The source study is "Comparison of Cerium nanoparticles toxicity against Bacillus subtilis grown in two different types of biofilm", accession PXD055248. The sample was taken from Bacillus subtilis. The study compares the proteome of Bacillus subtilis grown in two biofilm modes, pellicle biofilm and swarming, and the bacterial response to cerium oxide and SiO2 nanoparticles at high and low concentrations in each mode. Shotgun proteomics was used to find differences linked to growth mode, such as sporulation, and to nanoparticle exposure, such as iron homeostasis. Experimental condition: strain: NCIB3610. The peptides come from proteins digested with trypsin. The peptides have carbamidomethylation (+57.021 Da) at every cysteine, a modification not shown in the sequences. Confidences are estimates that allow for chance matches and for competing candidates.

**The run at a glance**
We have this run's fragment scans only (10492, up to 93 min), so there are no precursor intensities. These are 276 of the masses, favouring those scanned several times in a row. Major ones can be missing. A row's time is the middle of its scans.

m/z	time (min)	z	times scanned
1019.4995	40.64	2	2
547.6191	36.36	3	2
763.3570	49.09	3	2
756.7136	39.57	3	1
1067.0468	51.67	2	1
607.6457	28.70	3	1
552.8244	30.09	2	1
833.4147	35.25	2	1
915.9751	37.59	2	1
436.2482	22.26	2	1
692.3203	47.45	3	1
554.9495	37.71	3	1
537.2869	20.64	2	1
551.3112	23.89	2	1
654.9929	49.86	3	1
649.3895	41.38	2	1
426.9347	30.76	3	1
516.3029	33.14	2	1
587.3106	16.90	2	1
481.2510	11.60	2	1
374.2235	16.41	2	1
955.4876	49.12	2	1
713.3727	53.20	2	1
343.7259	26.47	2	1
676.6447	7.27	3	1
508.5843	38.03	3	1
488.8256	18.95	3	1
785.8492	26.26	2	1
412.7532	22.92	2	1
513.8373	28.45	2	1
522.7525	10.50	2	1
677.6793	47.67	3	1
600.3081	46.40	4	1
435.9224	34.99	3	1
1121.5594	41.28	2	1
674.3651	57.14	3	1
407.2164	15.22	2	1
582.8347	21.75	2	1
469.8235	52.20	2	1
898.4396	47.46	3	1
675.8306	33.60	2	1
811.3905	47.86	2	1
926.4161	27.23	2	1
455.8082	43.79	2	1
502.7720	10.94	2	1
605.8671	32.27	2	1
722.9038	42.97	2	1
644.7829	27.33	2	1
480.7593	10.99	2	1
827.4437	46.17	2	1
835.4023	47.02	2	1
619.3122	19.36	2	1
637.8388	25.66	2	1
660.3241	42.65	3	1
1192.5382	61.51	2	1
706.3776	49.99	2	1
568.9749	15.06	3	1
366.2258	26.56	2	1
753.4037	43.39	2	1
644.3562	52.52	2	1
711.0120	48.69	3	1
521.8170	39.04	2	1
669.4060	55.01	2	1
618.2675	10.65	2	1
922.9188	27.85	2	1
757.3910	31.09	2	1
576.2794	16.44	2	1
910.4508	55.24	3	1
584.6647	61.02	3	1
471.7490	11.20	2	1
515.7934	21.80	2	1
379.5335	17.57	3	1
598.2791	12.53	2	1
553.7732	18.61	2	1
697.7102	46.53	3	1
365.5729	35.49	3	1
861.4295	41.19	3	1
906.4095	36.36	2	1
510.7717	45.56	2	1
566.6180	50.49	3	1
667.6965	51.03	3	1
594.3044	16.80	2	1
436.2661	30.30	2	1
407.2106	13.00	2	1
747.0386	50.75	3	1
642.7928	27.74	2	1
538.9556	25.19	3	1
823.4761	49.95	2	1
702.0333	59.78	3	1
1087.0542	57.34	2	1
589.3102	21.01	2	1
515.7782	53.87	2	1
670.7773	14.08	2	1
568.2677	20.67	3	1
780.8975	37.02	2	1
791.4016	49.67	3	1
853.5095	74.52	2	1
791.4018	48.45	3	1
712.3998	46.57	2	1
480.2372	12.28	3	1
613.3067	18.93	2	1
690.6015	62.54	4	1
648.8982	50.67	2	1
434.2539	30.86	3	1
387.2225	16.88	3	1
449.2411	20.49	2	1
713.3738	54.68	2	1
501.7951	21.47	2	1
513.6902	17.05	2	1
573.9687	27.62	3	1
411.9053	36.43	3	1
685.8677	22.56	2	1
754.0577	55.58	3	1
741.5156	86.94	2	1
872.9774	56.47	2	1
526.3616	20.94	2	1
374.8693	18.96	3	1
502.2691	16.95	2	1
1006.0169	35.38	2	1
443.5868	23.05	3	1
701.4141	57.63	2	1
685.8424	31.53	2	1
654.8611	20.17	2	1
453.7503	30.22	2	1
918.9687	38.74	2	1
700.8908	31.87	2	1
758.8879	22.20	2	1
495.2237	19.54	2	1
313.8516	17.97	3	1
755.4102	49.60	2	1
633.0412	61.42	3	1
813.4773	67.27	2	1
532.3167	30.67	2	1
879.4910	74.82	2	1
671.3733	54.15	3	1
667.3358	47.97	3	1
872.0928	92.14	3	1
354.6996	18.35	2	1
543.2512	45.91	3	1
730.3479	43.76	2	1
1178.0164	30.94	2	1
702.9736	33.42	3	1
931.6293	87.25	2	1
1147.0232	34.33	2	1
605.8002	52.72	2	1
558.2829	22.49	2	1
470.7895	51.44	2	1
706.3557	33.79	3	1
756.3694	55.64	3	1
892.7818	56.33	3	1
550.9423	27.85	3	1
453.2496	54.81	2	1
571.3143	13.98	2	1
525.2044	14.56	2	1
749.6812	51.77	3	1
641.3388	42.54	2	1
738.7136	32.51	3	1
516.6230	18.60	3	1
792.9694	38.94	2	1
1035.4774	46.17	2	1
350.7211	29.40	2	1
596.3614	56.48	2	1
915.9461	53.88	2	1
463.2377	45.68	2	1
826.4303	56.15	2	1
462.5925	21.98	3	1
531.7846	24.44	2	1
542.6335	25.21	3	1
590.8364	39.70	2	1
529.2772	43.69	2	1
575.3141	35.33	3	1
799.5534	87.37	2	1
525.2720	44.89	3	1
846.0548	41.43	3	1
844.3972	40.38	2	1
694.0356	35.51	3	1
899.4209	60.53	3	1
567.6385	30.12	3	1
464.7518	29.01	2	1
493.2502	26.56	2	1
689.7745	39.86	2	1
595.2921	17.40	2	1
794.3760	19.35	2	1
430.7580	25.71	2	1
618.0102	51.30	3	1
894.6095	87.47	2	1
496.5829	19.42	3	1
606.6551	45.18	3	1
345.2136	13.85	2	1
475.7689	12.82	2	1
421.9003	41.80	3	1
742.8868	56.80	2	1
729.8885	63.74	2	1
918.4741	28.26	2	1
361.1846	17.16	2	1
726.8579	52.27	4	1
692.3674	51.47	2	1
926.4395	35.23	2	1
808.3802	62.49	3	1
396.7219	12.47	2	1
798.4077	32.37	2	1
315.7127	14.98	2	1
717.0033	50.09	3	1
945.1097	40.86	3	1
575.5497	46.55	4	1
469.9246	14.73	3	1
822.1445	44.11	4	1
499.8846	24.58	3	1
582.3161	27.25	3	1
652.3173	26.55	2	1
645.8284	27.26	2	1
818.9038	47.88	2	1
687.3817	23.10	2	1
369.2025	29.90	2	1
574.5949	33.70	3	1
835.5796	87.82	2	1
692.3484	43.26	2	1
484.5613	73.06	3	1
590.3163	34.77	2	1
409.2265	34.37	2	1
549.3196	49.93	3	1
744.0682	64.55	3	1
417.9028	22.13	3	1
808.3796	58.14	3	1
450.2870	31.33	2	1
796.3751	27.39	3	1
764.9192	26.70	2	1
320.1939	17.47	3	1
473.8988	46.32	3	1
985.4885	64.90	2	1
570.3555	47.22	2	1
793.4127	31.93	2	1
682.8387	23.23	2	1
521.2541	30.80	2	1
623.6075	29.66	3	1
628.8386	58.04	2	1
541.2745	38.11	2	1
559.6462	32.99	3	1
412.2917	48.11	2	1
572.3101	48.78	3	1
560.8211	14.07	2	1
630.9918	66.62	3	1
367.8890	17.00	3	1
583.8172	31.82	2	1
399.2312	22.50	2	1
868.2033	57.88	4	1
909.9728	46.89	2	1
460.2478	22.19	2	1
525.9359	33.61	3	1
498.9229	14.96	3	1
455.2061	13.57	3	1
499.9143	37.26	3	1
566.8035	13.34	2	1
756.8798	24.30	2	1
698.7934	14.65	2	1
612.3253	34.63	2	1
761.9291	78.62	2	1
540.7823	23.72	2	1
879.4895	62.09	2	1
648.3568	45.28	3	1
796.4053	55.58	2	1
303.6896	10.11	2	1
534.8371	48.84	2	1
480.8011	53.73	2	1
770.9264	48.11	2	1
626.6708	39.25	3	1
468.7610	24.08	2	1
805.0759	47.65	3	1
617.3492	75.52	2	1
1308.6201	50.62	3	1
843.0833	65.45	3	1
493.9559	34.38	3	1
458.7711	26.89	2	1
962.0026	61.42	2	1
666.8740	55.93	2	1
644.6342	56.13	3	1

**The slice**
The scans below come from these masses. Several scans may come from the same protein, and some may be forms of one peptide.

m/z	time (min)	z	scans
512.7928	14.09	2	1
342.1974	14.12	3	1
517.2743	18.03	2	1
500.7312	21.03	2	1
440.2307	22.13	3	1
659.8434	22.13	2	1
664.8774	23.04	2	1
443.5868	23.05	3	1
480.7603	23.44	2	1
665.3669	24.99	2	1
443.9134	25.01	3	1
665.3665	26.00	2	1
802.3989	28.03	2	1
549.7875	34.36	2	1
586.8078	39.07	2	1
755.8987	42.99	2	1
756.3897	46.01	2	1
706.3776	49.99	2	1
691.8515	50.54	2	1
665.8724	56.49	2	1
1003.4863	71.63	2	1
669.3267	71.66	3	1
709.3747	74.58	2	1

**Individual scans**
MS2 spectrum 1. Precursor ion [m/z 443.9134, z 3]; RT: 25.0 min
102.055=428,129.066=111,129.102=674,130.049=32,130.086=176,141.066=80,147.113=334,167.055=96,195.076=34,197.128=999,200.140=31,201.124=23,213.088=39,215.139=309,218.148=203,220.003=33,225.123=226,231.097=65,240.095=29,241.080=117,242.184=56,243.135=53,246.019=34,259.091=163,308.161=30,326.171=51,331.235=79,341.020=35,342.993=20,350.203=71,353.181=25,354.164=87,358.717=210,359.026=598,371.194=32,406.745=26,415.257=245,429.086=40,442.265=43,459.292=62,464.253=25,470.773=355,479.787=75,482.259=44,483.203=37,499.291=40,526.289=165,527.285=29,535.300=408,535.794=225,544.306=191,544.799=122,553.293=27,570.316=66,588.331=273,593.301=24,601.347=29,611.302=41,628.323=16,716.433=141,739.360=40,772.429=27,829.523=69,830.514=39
Ions assigned:
mz,ion
147.113,y1 +K
218.148,y2 +A
331.235,y3 +L
459.292,y4 +Q
588.331,y5 +Q[Deamidated]
716.433,y6 +K
358.717,y6^2
829.523,y7 +L
415.257,y7^2
479.787,y8^2 +E
544.306,y9^2 +E
243.135,b2 +EL
129.102,y1-H2O
130.086,y1-NH3
200.140,y2-H2O
201.124,y2-NH3
442.265,y4-NH3
350.203,y6-NH3^2
406.745,y7-NH3^2
470.773,y8-H2O^2
535.300,y9-H2O^2
535.794,y9-NH3^2
225.123,b2-H2O
354.164,b3-H2O
483.203,b4-H2O
102.055,a1
215.139,a2
231.097,EE-CO internal
259.091,EE internal
371.194,Q[Deamidated]QL internal
499.291,LKQ[Deamidated]Q internal
Suggested sequence: ELEELKQ[Deamidated]QLAK
Reliability: 0.95
Protein: Citrate synthase 2 (citZ, P39120)

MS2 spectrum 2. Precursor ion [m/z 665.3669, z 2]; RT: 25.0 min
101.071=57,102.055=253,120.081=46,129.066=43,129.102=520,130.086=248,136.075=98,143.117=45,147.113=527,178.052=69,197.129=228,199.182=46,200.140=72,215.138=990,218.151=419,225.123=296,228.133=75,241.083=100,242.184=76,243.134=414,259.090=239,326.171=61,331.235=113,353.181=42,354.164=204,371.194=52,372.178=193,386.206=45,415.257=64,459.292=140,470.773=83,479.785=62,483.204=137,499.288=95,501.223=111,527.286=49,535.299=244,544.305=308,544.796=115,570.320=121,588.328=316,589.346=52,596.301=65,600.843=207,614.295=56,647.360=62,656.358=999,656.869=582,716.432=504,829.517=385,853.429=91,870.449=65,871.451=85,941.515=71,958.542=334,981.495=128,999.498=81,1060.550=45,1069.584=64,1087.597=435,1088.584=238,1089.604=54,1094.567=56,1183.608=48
Same neutral mass as scan 1, at another charge and at about the same time. Shared peaks include that scan's y3, y4, y5, y6, y7, y7^2, y8^2 and y9^2.
Ions assigned:
mz,ion
147.113,y1 +K
218.151,y2 +A
331.235,y3 +L
459.292,y4 +Q
588.328,y5 +Q[Deamidated]
716.432,y6 +K
829.517,y7 +L
415.257,y7^2
958.542,y8 +E
479.785,y8^2
1087.597,y9 +E
544.305,y9^2
600.843,y10^2 +L
243.134,b2 +EL
372.178,b3 +E
501.223,b4 +E
614.295,b5 +L
871.451,b7 +KQ[Deamidated]
999.498,b8 +Q
1183.608,b10 +LA
129.102,y1-H2O
130.086,y1-NH3
200.140,y2-H2O
941.515,y8-NH3
470.773,y8-H2O^2
1069.584,y9-H2O
535.299,y9-H2O^2
225.123,b2-H2O
354.164,b3-H2O
483.204,b4-H2O
596.301,b5-H2O
853.429,b7-H2O
981.495,b8-H2O
1094.567,b9-H2O
102.055,a1
215.138,a2
656.358,precursor-H2O^2
241.083,EE-H2O internal
259.090,EE internal
371.194,Q[Deamidated]QL internal
386.206,KQ[Deamidated]Q internal
499.288,LKQ[Deamidated]Q internal
101.071,imm Q
Suggested sequence: ELEELKQ[Deamidated]QLAK
Reliability: 0.95
Protein: Citrate synthase 2 (citZ, P39120)

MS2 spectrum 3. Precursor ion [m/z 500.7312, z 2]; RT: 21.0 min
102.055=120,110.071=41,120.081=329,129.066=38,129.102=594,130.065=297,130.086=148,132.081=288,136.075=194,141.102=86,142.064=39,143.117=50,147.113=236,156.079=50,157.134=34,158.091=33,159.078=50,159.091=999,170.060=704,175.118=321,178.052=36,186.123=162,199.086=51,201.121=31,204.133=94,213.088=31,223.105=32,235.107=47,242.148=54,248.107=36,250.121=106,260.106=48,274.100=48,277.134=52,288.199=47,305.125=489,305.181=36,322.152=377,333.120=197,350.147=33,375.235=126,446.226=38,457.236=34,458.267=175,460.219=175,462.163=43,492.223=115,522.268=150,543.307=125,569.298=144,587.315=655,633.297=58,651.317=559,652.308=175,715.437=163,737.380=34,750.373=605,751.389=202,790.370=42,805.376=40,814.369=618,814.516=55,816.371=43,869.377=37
Ions assigned:
mz,ion
175.118,y1 +R
288.199,y2 +I
375.235,y3 +S
522.268,y4 +M[Oxidation]
651.317,y5 +E
814.369,y6 +Y
350.147,b2 +WY
158.091,y1-NH3
458.267,y4-CH4SO
587.315,y5-CH4SO
633.297,y5-H2O
750.373,y6-CH4SO
322.152,a2
492.223,precursor-NH3^2
102.055,imm E
136.075,imm Y
159.091,imm W
Suggested sequence: WYEM[Oxidation]SIR
Reliability: 0.99
Protein: Citrate synthase 2 (citZ, P39120)

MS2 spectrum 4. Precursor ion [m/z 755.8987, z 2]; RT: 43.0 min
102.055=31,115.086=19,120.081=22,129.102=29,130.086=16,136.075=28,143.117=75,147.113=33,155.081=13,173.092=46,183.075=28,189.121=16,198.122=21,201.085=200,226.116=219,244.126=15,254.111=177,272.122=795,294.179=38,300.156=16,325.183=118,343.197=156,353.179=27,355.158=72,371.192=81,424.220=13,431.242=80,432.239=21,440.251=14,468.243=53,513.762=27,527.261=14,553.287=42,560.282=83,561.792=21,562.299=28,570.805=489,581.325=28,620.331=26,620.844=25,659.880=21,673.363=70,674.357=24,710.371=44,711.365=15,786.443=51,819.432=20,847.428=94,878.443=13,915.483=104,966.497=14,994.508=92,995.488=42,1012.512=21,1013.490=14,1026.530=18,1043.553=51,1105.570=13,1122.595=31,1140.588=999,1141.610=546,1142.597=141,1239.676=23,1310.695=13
Ions assigned:
mz,ion
147.113,y1 +K
294.179,y2 +F
431.242,y3 +H
560.282,y4 +E
673.363,y5 +I
786.443,y6 +I
915.483,y7 +E
1043.553,y8 +Q
1140.588,y9 +P
570.805,y9^2
1239.676,y10 +V
620.331,y10^2
1310.695,y11 +A
201.085,b2 +EA
272.122,b3 +A
371.192,b4 +V
468.243,b5 +P
129.102,y1-H2O
130.086,y1-NH3
1026.530,y8-NH3
513.762,y8-NH3^2
1122.595,y9-H2O
561.792,y9-H2O^2
562.299,y9-NH3^2
183.075,b2-H2O
254.111,b3-H2O
353.179,b4-H2O
102.055,a1
173.092,a2
244.126,a3
343.197,a4
440.251,a5
198.122,PQ-CO internal
226.116,PQ internal
325.183,VPQ internal
355.158,PQE internal
527.261,IEHF internal
581.325,PQEII internal
710.371,PQEIIE internal
120.081,imm F
Suggested sequence: EAAVPQEIIEHFK
Reliability: 0.99
Protein: Citrate synthase 2 (citZ, P39120)

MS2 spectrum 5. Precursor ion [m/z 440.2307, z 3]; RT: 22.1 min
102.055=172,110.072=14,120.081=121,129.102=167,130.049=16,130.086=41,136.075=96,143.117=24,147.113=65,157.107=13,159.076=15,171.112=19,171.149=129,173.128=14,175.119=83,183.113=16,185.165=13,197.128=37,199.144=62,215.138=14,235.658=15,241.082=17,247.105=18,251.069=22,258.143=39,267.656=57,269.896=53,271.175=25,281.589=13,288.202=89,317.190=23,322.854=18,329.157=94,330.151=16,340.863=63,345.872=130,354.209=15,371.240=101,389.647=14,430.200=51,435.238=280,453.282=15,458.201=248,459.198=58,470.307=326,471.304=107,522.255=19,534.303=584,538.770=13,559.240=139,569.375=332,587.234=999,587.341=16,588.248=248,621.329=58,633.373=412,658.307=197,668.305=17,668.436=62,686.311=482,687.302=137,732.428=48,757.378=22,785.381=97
Ions assigned:
mz,ion
175.119,y1 +R
288.202,y2 +I
435.238,y3 +M[Oxidation]
534.303,y4 +V
267.656,y4^2
633.373,y5 +V
317.190,y5^2
329.157,b3 +RGD
458.201,b4 +E
587.234,b5 +E
686.311,b6 +V
785.381,b7 +V
157.107,y1-H2O
271.175,y2-NH3
371.240,y3-CH4SO
470.307,y4-CH4SO
235.658,y4-CH4SO^2
569.375,y5-CH4SO
668.305,b6-H2O
430.200,a4
757.378,a7
171.149,VV-CO internal
199.144,VV internal
102.055,imm E
Suggested sequence: RGDEEVVVM[Oxidation]IR
Reliability: 0.99
Protein: Heme-degrading monooxygenase HmoA (hmoA, O31534)

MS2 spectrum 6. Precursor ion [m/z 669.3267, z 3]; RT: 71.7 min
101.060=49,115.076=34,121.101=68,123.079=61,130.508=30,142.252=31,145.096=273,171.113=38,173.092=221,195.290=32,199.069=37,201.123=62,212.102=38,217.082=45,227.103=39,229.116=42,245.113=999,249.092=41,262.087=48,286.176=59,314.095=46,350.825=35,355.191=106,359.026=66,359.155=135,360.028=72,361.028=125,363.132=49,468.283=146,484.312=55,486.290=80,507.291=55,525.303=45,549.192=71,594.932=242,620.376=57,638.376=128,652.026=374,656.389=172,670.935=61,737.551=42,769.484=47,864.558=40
Ions assigned:
mz,ion
245.113,y2 +PE
359.155,y3 +N
173.092,b2 +TA
286.176,b3 +I
486.290,b5 +SL
656.389,b7 +LG
769.484,b8 +L
227.103,y2-H2O
355.191,b4-H2O
468.283,b5-H2O
638.376,b7-H2O
864.558,b9-H2O
145.096,a2
171.113,LG internal
199.069,SE-H2O internal
201.123,IS internal
212.102,NP internal
217.082,SE internal
229.116,LD internal
249.092,TM[Oxidation] internal
262.087,M[Oxidation]N internal
363.132,TM[Oxidation]N internal
Suggested sequence: TAISLLGLLDSEADTM[Oxidation]NPE
Reliability: 0.90
Protein: Citrate synthase 2 (citZ, P39120)

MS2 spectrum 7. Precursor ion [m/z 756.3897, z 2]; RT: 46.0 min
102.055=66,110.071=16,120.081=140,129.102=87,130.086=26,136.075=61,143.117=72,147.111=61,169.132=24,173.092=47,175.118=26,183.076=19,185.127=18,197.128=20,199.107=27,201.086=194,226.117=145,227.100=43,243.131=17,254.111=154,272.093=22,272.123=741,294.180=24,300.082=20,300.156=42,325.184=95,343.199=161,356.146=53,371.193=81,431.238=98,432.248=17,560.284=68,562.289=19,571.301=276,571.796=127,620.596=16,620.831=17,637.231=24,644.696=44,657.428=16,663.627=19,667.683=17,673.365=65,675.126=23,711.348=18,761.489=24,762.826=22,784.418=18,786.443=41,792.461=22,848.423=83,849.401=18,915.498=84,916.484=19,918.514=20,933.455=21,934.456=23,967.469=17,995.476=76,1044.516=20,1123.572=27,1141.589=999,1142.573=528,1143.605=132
Relative to scan 4, this peptide measures about 0.98 Da heavier. The peaks in common include that scan's b4, y1, y2, y3, y4, y5, y6 and y7. Moved by the same mass, divided by the ion's charge: that scan's y8 to 1044.516, y9 to 1141.589, y9^2 to 571.301, y10^2 to 620.831.
Ions assigned:
mz,ion
147.111,y1 +K
294.180,y2 +F
431.238,y3 +H
560.284,y4 +E
673.365,y5 +I
786.443,y6 +I
915.498,y7 +E
1044.516,y8 +Q[Deamidated]
1141.589,y9 +P
571.301,y9^2
620.831,y10^2 +V
201.086,b2 +EA
272.123,b3 +A
371.193,b4 +V
129.102,y1-H2O
130.086,y1-NH3
1123.572,y9-H2O
562.289,y9-H2O^2
183.076,b2-H2O
254.111,b3-H2O
102.055,a1
173.092,a2
343.199,a4
169.132,VP-CO internal
197.128,VP internal
199.107,PQ[Deamidated]-CO internal
227.100,PQ[Deamidated] internal
356.146,PQ[Deamidated]E internal
110.071,imm H
120.081,imm F
Suggested sequence: EAAVPQ[Deamidated]EIIEHFK
Reliability: 0.98
Protein: Citrate synthase 2 (citZ, P39120)

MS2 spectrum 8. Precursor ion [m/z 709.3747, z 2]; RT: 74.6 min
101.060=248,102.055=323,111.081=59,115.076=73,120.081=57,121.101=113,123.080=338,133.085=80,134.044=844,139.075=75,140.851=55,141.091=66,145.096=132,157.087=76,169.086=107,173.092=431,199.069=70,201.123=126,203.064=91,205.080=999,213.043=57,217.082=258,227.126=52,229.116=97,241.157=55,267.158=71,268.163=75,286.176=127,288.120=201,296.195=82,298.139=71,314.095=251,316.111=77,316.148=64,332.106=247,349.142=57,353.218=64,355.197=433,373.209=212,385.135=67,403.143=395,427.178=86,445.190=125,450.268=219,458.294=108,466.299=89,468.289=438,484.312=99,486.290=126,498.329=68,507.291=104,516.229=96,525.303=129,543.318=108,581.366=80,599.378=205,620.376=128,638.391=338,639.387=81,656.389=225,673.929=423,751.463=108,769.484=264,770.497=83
Compared with scan 6, the neutral mass is about 588.22 Da lighter. Recurring here: scan 6's b2, b3, b5, b7 and b8.
Ions assigned:
mz,ion
134.044,y1 +D
205.080,y2 +A
173.092,b2 +TA
286.176,b3 +I
373.209,b4 +S
486.290,b5 +L
599.378,b6 +L
656.389,b7 +G
769.484,b8 +L
316.111,y3-H2O
403.143,y4-H2O
268.163,b3-H2O
355.197,b4-H2O
468.289,b5-H2O
581.366,b6-H2O
638.391,b7-H2O
751.463,b8-H2O
145.096,a2
458.294,a5
199.069,SE-H2O internal
201.123,IS internal
203.064,DS internal
217.082,SE internal
229.116,LD internal
288.120,SEA internal
298.139,LDS-H2O internal
314.095,DSE-H2O internal
316.148,LDS internal
332.106,DSE internal
445.190,LDSE internal
102.055,imm E
Suggested sequence: TAISLLGLLDSEAD
Reliability: 0.99
Protein: Citrate synthase 2 (citZ, P39120)

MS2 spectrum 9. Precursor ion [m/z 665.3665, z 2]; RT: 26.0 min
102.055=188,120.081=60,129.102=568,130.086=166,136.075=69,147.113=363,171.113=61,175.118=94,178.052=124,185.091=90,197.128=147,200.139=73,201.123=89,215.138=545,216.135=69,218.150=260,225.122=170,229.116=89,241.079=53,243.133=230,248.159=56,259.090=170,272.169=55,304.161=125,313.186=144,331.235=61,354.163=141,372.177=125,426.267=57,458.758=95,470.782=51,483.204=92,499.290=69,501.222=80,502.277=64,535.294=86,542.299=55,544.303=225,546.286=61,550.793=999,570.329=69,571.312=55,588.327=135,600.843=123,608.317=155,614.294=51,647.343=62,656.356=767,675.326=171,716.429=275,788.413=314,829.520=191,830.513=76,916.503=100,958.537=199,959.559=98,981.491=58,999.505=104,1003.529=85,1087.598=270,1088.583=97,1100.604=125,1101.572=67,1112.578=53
The same neutral mass as scan 1, in a different charge state. A modification may sit on another residue here, which would move the fragments between the two sites. Recurring here: that scan's b2, y1, y2, y3, y5, y6, y7 and y9^2.
Ions assigned:
mz,ion
147.113,y1 +K
218.150,y2 +A
331.235,y3 +L
588.327,y5 +QQ[Deamidated]
716.429,y6 +K
829.520,y7 +L
1087.598,y9 +EE
544.303,y9^2
600.843,y10^2 +L
243.133,b2 +EL
372.177,b3 +E
501.222,b4 +E
614.294,b5 +L
999.505,b8 +KQQ[Deamidated]
1112.578,b9 +L
129.102,y1-H2O
130.086,y1-NH3
200.139,y2-H2O
201.123,y2-NH3
571.312,y5-NH3
470.782,y8-H2O^2
535.294,y9-H2O^2
225.122,b2-H2O
354.163,b3-H2O
483.204,b4-H2O
981.491,b8-H2O
102.055,a1
215.138,a2
656.356,precursor-H2O^2
259.090,EE internal
499.290,ELKQ internal
Suggested sequence: ELEELKQQ[Deamidated]LAK
Reliability: 0.75
Next best: ELEELKQ[Deamidated]QLAK, 0.25
These differ only in where the modification sits.
Protein: Citrate synthase 2 (citZ, P39120)

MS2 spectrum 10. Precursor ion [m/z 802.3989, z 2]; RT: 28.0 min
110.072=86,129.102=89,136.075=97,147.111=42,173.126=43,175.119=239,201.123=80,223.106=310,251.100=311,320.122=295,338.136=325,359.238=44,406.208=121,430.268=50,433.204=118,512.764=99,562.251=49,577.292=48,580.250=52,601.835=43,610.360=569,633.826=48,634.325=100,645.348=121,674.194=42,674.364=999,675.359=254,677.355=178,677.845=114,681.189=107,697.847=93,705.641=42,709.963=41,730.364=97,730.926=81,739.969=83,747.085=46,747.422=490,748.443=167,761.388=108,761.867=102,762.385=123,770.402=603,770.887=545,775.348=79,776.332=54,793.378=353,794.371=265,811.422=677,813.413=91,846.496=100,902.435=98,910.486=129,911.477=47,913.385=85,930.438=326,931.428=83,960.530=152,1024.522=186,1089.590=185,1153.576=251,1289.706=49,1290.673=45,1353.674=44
Ions assigned:
mz,ion
175.119,y1 +R
359.238,y3 +AL
674.364,y6 +PM[Oxidation]A
811.422,y7 +H
406.208,y7^2
910.486,y8 +V
1024.522,y9 +N
512.764,y9^2
1153.576,y10 +E
577.292,y10^2
633.826,y11^2 +L
1353.674,y12 +S
677.355,y12^2
251.100,b2 +SY
338.136,b3 +S
580.250,b5 +LE
793.378,b7 +NV
930.438,b8 +H
747.422,y7-CH4SO
846.496,y8-CH4SO
960.530,y9-CH4SO
601.835,y11-CH4SO^2
645.348,y12-CH4SO^2
320.122,b3-H2O
433.204,b4-H2O
562.251,b5-H2O
775.348,b7-H2O
776.332,b7-NH3
223.106,a2
902.435,a8
173.126,SL-CO internal
201.123,SL internal
110.072,imm H
136.075,imm Y
Suggested sequence: SYSLENVHPM[Oxidation]AALR
Reliability: 0.99
Protein: Citrate synthase 2 (citZ, P39120)

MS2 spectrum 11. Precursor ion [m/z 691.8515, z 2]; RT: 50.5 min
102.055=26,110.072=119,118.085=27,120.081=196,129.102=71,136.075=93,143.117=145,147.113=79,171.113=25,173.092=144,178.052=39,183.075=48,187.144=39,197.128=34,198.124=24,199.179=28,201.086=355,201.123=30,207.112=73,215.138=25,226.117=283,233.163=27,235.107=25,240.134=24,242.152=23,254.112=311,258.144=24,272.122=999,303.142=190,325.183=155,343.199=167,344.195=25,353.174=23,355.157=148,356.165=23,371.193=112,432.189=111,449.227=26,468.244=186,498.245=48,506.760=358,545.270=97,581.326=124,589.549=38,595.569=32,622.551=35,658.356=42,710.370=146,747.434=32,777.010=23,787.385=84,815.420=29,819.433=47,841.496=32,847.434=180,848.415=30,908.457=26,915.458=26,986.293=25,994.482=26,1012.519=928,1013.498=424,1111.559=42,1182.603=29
Relative to scan 4, this peptide measures about 128.09 Da lighter. Recurring here: that scan's b2, b3, b4 and b5. Shifted by that mass: that scan's y3 to 303.142 (y2 here), y4 to 432.189 (y3 here), y5 to 545.270 (y4 here), y6 to 658.356 (y5 here), y7 to 787.385 (y6 here).
Ions assigned:
mz,ion
303.142,y2 +HF
432.189,y3 +E
545.270,y4 +I
658.356,y5 +I
787.385,y6 +E
915.458,y7 +Q
1012.519,y8 +P
506.760,y8^2
1111.559,y9 +V
1182.603,y10 +A
201.086,b2 +EA
272.122,b3 +A
371.193,b4 +V
468.244,b5 +P
449.227,y7-H2O^2
994.482,y8-H2O
498.245,y8-NH3^2
183.075,b2-H2O
254.112,b3-H2O
102.055,a1
173.092,a2
343.199,a4
143.117,AV-CO internal
171.113,AV internal
197.128,VP internal
198.124,PQ-CO internal
226.117,PQ internal
242.152,AAV internal
325.183,VPQ internal
355.157,PQE internal
581.326,PQEII internal
710.370,PQEIIE internal
110.072,imm H
120.081,imm F
Suggested sequence: EAAVPQEIIEHF
Reliability: 0.99
Protein: Citrate synthase 2 (citZ, P39120)

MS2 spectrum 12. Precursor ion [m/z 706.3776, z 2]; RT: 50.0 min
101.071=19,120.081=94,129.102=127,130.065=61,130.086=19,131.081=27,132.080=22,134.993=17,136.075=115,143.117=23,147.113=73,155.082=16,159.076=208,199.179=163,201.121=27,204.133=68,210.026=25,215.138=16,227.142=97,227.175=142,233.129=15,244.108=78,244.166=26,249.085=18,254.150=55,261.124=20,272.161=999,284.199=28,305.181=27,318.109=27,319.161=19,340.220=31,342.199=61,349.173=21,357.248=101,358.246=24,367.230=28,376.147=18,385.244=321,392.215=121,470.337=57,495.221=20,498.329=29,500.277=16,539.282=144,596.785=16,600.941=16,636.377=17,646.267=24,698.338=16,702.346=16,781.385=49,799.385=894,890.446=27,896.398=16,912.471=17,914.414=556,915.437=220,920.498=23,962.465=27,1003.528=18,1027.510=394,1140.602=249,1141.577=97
Ions assigned:
mz,ion
147.113,y1 +K
305.181,y3 +GT
392.215,y4 +S
539.282,y5 +F
702.346,y6 +Y
914.414,y8 +DP
1027.510,y9 +I
1140.602,y10 +L
159.076,b2 +TG
272.161,b3 +L
385.244,b4 +L
498.329,b5 +I
129.102,y1-H2O
130.086,y1-NH3
781.385,y7-H2O
254.150,b3-H2O
367.230,b4-H2O
131.081,a2
244.166,a3
357.248,a4
470.337,a5
199.179,LL-CO internal
227.175,LL internal
233.129,PY-CO internal
261.124,PY internal
284.199,GLL internal
376.147,DPY internal
495.221,PYFS internal
120.081,imm F
136.075,imm Y
Suggested sequence: TGLLIDPYFSGTK
Reliability: 0.99
Protein: Glycerol kinase (glpK, P18157)

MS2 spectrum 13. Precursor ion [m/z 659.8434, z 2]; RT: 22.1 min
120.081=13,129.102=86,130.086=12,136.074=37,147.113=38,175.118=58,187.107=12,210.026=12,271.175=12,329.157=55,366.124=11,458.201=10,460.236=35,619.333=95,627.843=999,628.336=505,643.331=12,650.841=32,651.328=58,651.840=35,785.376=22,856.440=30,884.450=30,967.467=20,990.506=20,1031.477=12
The same neutral mass as scan 5, at another charge and at about the same time. Recurring here: scan 5's b3, b4, b7 and y1.
Ions assigned:
mz,ion
175.118,y1 +R
329.157,b3 +RGD
458.201,b4 +E
785.376,b7 +EVV
884.450,b8 +V
1031.477,b9 +M[Oxidation]
271.175,y2-NH3
627.843,precursor-CH4SO^2
650.841,precursor-H2O^2
651.328,precursor-NH3^2
Suggested sequence: RGDEEVVVM[Oxidation]IR
Reliability: 0.90
Protein: Heme-degrading monooxygenase HmoA (hmoA, O31534)

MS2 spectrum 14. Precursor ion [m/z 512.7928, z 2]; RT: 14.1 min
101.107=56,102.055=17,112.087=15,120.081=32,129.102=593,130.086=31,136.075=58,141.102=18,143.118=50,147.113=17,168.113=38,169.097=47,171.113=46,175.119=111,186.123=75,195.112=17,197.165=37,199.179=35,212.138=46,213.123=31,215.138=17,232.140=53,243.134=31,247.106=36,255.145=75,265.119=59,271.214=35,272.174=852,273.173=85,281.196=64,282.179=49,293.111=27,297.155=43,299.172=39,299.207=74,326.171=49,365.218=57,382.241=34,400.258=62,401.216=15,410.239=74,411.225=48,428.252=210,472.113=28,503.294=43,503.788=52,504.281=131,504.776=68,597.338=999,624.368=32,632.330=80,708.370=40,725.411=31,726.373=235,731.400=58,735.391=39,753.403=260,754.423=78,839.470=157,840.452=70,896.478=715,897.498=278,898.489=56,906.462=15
Ions assigned:
mz,ion
175.119,y1 +R
272.174,y2 +P
401.216,y3 +E
597.338,y5 +PV
299.172,y5^2
726.373,y6 +E
839.470,y7 +L
896.478,y8 +G
186.123,b2 +KG
299.207,b3 +L
428.252,b4 +E
624.368,b6 +PV
753.403,b7 +E
255.145,y2-NH3
708.370,y6-H2O
168.113,b2-H2O
169.097,b2-NH3
281.196,b3-H2O
282.179,b3-NH3
410.239,b4-H2O
411.225,b4-NH3
735.391,b7-H2O
101.107,a1
271.214,a3
400.258,a4
503.788,precursor-H2O^2
504.281,precursor-NH3^2
143.118,GL-CO internal
171.113,GL internal
215.138,LE-CO internal
243.134,LE internal
326.171,EPV internal
102.055,imm E
112.087,imm R-NH3
Suggested sequence: KGLEPVEPR
Reliability: 0.99
Protein: Citrate synthase 2 (citZ, P39120)

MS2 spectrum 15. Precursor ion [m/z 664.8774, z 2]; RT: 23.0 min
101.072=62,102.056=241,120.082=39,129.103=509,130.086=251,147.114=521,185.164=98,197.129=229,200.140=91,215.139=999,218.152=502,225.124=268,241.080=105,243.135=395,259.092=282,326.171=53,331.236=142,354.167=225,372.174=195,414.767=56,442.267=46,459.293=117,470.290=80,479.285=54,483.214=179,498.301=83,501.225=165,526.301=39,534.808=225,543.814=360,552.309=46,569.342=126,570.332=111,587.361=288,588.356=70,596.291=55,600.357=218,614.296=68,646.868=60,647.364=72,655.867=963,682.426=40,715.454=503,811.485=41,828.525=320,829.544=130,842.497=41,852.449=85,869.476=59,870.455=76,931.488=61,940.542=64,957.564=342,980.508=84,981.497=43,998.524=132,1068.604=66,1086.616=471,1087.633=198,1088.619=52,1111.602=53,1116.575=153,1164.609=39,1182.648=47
Compared with scan 1, this peptide measures about 0.98 Da lighter. The peaks in common include that scan's b2, y1, y2, y3 and y4. Shifted by that mass, divided by the ion's charge: scan 1's y5 to 587.361, y6 to 715.454, y7^2 to 414.767, y9^2 to 543.814.
Ions assigned:
mz,ion
147.114,y1 +K
218.152,y2 +A
331.236,y3 +L
459.293,y4 +Q
587.361,y5 +Q
715.454,y6 +K
828.525,y7 +L
414.767,y7^2
957.564,y8 +E
479.285,y8^2
1086.616,y9 +E
543.814,y9^2
600.357,y10^2 +L
243.135,b2 +EL
372.174,b3 +E
501.225,b4 +E
614.296,b5 +L
870.455,b7 +KQ
998.524,b8 +Q
1111.602,b9 +L
1182.648,b10 +A
129.103,y1-H2O
130.086,y1-NH3
200.140,y2-H2O
442.267,y4-NH3
570.332,y5-NH3
940.542,y8-NH3
470.290,y8-H2O^2
1068.604,y9-H2O
534.808,y9-H2O^2
225.124,b2-H2O
354.167,b3-H2O
483.214,b4-H2O
596.291,b5-H2O
852.449,b7-H2O
980.508,b8-H2O
981.497,b8-NH3
1164.609,b10-H2O
102.056,a1
215.139,a2
655.867,precursor-H2O^2
259.092,EE internal
101.072,imm Q
Suggested sequence: ELEELKQQLAK
Reliability: 0.99
Protein: Citrate synthase 2 (citZ, P39120)

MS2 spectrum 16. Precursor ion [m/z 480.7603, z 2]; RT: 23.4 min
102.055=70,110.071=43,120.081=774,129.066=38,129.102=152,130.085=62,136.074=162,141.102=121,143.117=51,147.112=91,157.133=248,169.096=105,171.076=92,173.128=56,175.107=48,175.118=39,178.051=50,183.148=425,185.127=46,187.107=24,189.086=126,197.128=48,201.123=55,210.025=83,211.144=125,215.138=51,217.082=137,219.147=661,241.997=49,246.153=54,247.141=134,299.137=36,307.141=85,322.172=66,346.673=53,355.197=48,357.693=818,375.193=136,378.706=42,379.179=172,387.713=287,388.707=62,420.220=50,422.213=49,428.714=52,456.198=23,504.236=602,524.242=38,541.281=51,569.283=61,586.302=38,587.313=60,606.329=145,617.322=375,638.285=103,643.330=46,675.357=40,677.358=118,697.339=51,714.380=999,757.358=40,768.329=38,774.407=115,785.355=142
Ions assigned:
mz,ion
246.153,y2 +RA
375.193,y3 +E
504.236,y4 +E
617.322,y5 +I
714.380,y6 +P
357.693,y6^2
247.141,b2 +FV
697.339,y6-NH3
219.147,a2
183.148,PI-CO internal
197.128,VP internal
211.144,PI internal
102.055,imm E
120.081,imm F
Suggested sequence: FVPIEERA
Reliability: 0.98
Protein: Citrate synthase 2 (citZ, P39120)

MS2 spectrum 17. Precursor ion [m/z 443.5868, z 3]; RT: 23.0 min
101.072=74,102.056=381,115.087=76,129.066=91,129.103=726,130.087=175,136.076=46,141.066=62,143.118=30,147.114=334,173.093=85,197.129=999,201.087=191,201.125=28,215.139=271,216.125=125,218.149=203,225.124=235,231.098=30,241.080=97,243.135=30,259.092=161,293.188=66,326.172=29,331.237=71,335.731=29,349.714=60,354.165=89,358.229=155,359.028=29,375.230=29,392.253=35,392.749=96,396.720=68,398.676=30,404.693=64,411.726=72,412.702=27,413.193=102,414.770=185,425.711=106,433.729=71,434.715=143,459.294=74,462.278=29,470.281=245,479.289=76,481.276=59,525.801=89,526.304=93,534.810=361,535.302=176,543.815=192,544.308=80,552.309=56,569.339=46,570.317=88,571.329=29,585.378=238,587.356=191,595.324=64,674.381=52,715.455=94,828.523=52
The same neutral mass as scan 15, in a different charge state and at about the same time. Recurring here: that scan's y3, y4, y5, y6, y7, y7^2, y8^2 and y9^2.
Ions assigned:
mz,ion
147.114,y1 +K
218.149,y2 +A
331.237,y3 +L
459.294,y4 +Q
587.356,y5 +Q
715.455,y6 +K
358.229,y6^2
828.523,y7 +L
414.770,y7^2
479.289,y8^2 +E
543.815,y9^2 +E
243.135,b2 +EL
129.103,y1-H2O
130.087,y1-NH3
201.125,y2-NH3
349.714,y6-NH3^2
470.281,y8-H2O^2
534.810,y9-H2O^2
535.302,y9-NH3^2
225.124,b2-H2O
354.165,b3-H2O
102.056,a1
215.139,a2
231.098,EE-CO internal
259.092,EE internal
101.072,imm Q
Suggested sequence: ELEELKQQLAK
Reliability: 0.99
Protein: Citrate synthase 2 (citZ, P39120)

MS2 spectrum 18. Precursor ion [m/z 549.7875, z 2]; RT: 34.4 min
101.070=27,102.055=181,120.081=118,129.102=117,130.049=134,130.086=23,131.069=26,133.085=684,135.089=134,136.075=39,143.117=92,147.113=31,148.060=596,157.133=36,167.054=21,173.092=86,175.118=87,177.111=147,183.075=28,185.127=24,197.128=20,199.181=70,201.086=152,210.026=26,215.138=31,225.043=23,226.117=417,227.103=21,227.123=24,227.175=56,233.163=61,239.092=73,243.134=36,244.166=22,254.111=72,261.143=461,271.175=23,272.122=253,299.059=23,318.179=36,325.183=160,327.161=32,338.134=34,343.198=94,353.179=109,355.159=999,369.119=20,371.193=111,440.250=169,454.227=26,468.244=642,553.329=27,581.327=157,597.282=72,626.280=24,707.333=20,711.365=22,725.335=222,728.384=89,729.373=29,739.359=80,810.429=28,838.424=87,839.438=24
Against scan 11, the neutral mass is about 284.13 Da lighter. The peaks in common include that scan's b2, b3, b4 and b5. Shifted by that mass: scan 11's y3 to 148.060 (y1 here), y4 to 261.143 (y2 here), y8 to 728.384 (y6 here).
Ions assigned:
mz,ion
148.060,y1 +E
261.143,y2 +I
728.384,y6
201.086,b2 +EA
272.122,b3 +A
371.193,b4 +V
468.244,b5 +P
725.335,b7 +QE
838.424,b8 +I
130.049,y1-H2O
243.134,y2-H2O
711.365,y6-NH3
810.429,y7-NH3
183.075,b2-H2O
254.111,b3-H2O
353.179,b4-H2O
707.333,b7-H2O
102.055,a1
173.092,a2
343.198,a4
440.250,a5
197.128,VP internal
199.181,II-CO internal
226.117,PQ internal
227.175,II internal
325.183,VPQ internal
355.159,PQE internal
454.227,VPQE internal
581.327,PQEII internal
101.070,imm Q
227.123,PQ internal+i
Suggested sequence: EAAVPQEIIE
Reliability: 0.99
Protein: Citrate synthase 2 (citZ, P39120)

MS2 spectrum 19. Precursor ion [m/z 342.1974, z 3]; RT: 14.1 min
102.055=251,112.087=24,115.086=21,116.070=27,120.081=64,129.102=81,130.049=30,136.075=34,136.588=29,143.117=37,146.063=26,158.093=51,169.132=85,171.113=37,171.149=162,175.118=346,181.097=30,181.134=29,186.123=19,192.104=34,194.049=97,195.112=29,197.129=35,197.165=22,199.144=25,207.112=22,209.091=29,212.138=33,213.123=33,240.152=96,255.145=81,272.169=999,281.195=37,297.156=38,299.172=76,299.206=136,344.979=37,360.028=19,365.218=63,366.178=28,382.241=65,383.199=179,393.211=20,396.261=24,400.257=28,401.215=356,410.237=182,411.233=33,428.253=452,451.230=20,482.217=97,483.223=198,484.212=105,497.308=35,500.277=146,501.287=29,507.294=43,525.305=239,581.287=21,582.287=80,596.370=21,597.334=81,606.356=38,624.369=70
Same neutral mass as scan 14, at another charge and at about the same time. The peaks in common include scan 14's b3, b4, b6, y1, y2, y3, y5 and y5^2.
Ions assigned:
mz,ion
175.118,y1 +R
272.169,y2 +P
136.588,y2^2
401.215,y3 +E
500.277,y4 +V
597.334,y5 +P
299.172,y5^2
186.123,b2 +KG
299.206,b3 +L
428.253,b4 +E
525.305,b5 +P
624.369,b6 +V
158.093,y1-NH3
255.145,y2-NH3
383.199,y3-H2O
192.104,y3-H2O^2
411.233,y7-H2O^2
281.195,b3-H2O
410.237,b4-H2O
507.294,b5-H2O
606.356,b6-H2O
400.257,a4
497.308,a5
143.117,GL-CO internal
169.132,PV-CO internal
171.113,GL internal
197.129,PV internal
102.055,imm E
112.087,imm R-NH3
Suggested sequence: KGLEPVEPR
Reliability: 0.99
Protein: Citrate synthase 2 (citZ, P39120)

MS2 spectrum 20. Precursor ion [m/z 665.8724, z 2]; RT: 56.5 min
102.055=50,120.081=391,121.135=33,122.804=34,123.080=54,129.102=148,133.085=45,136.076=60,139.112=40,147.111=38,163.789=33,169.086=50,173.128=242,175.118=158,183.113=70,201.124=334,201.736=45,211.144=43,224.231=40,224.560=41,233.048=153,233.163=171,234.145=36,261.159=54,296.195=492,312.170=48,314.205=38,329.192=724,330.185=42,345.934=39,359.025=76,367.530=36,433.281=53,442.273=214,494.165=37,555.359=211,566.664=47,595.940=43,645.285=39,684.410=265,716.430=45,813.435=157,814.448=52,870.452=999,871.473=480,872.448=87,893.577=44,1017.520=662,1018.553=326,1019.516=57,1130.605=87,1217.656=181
Ions assigned:
mz,ion
175.118,y1 +R
329.192,y3 +PG
442.273,y4 +L
555.359,y5 +L
684.410,y6 +E
813.435,y7 +E
870.452,y8 +G
1017.520,y9 +F
1130.605,y10 +L
1217.656,y11 +S
201.124,b2 +IS
314.205,b3 +L
312.170,y3-NH3
183.113,b2-H2O
296.195,b3-H2O
871.473,b8-H2O
173.128,a2
211.144,LP internal
233.163,LF-CO internal
261.159,LF internal
102.055,imm E
120.081,imm F
Suggested sequence: ISLFGEELLPGR
Reliability: 0.99
Protein: Putative PTS system EIIBC component YbbF (ybbF, Q797S1)

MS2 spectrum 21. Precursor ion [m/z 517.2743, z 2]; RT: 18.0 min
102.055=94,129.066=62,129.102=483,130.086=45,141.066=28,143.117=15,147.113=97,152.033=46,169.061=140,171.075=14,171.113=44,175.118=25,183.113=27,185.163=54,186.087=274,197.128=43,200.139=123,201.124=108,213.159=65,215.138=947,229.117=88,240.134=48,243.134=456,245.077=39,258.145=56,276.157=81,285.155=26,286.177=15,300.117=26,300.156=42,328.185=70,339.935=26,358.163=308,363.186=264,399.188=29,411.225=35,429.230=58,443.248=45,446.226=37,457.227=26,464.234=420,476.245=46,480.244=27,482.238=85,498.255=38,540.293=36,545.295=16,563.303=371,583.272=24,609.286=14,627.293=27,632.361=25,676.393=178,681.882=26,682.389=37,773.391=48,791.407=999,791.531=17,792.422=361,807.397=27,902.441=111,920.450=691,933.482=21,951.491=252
Ions assigned:
mz,ion
147.113,y1 +K
276.157,y2 +E
363.186,y3 +S
464.234,y4 +T
563.303,y5 +V
676.393,y6 +I
791.407,y7 +D
920.450,y8 +E
243.134,b2 +IE
358.163,b3 +D
129.102,y1-H2O
130.086,y1-NH3
258.145,y2-H2O
446.226,y4-H2O
545.295,y5-H2O
773.391,y7-H2O
902.441,y8-H2O
215.138,a2
183.113,VT-H2O internal
185.163,IV-CO internal
201.124,VT internal
213.159,IV internal
229.117,DI internal
245.077,ED internal
328.185,DIV internal
457.227,EDIV internal
102.055,imm E
Suggested sequence: IEDIVTSEK
Reliability: 0.99
Protein: Citrate synthase 2 (citZ, P39120)

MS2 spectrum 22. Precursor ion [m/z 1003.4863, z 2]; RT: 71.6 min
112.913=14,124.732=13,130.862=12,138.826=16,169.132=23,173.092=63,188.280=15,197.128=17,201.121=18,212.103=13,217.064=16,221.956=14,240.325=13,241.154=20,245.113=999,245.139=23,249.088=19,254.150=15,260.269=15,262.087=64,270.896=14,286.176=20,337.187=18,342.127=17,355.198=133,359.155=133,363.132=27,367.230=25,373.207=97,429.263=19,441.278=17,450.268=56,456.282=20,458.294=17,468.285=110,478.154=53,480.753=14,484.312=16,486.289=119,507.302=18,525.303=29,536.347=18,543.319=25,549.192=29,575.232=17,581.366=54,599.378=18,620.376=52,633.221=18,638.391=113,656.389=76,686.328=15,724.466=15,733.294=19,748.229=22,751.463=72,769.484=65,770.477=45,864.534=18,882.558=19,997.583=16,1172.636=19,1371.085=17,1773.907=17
Same neutral mass as scan 6, in a different charge state and at about the same time. Shared peaks include that scan's b2, b3, b5, b7, b8, y2 and y3.
Ions assigned:
mz,ion
245.113,y2 +PE
359.155,y3 +N
173.092,b2 +TA
286.176,b3 +I
373.207,b4 +S
486.289,b5 +L
599.378,b6 +L
656.389,b7 +G
769.484,b8 +L
882.558,b9 +L
997.583,b10 +D
342.127,y3-NH3
355.198,b4-H2O
468.285,b5-H2O
581.366,b6-H2O
638.391,b7-H2O
751.463,b8-H2O
458.294,a5
201.121,IS internal
212.103,NP internal
249.088,TM[Oxidation] internal
262.087,M[Oxidation]N internal
363.132,TM[Oxidation]N internal
Suggested sequence: TAISLLGLLDSEADTM[Oxidation]NPE
Reliability: 0.99
Protein: Citrate synthase 2 (citZ, P39120)

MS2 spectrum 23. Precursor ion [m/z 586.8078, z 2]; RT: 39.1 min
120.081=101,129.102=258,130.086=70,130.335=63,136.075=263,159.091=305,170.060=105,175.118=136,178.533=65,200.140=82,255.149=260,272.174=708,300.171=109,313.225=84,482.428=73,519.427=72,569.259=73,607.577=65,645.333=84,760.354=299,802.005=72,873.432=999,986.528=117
Ions assigned:
mz,ion
175.118,y1 +R
645.333,y6
760.354,y7 +D
873.432,y8 +L
986.528,y9 +I
300.171,b2 +WI
272.174,a2
159.091,imm W
Suggested sequence: WILDNVEGAR
Reliability: 0.99
Protein: Glycerol kinase (glpK, P18157)

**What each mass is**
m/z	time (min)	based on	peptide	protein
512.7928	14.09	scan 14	KGLEPVEPR	citZ
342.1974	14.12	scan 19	KGLEPVEPR	citZ
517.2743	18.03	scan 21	IEDIVTSEK	citZ
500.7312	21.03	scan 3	WYEM[Oxidation]SIR	citZ
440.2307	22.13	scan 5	RGDEEVVVM[Oxidation]IR	hmoA
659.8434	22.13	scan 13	RGDEEVVVM[Oxidation]IR	hmoA
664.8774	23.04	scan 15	ELEELKQQLAK	citZ
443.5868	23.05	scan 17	ELEELKQQLAK	citZ
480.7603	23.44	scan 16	FVPIEERA	citZ
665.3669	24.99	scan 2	ELEELKQ[Deamidated]QLAK	citZ
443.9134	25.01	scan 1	ELEELKQ[Deamidated]QLAK	citZ
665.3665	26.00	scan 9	ELEELKQQ[Deamidated]LAK (site uncertain)	citZ
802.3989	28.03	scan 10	SYSLENVHPM[Oxidation]AALR	citZ
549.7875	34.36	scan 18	EAAVPQEIIE	citZ
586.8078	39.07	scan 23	WILDNVEGAR	glpK
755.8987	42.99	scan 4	EAAVPQEIIEHFK	citZ
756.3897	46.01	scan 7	EAAVPQ[Deamidated]EIIEHFK	citZ
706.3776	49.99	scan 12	TGLLIDPYFSGTK	glpK
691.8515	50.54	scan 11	EAAVPQEIIEHF	citZ
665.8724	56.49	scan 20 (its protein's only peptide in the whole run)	ISLFGEELLPGR	ybbF (rests on one peptide)
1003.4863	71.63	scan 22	TAISLLGLLDSEADTM[Oxidation]NPE	citZ
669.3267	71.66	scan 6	TAISLLGLLDSEADTM[Oxidation]NPE	citZ
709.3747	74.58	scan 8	TAISLLGLLDSEAD	citZ

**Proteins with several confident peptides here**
- Scans 1, 2, 3, 4, 6, 7, 8, 9, 10, 11, 14, 15, 16, 17, 18, 19, 21 and 22: 11 peptides of Citrate synthase 2 (citZ, P39120). These scans cover residues 58-114, 139-147, 286-301 and 365-372 of its 372 residues.
- Scans 12 and 23: 2 peptides of Glycerol kinase (glpK, P18157). These scans cover residues 127-139 and 142-151 of its 496 residues.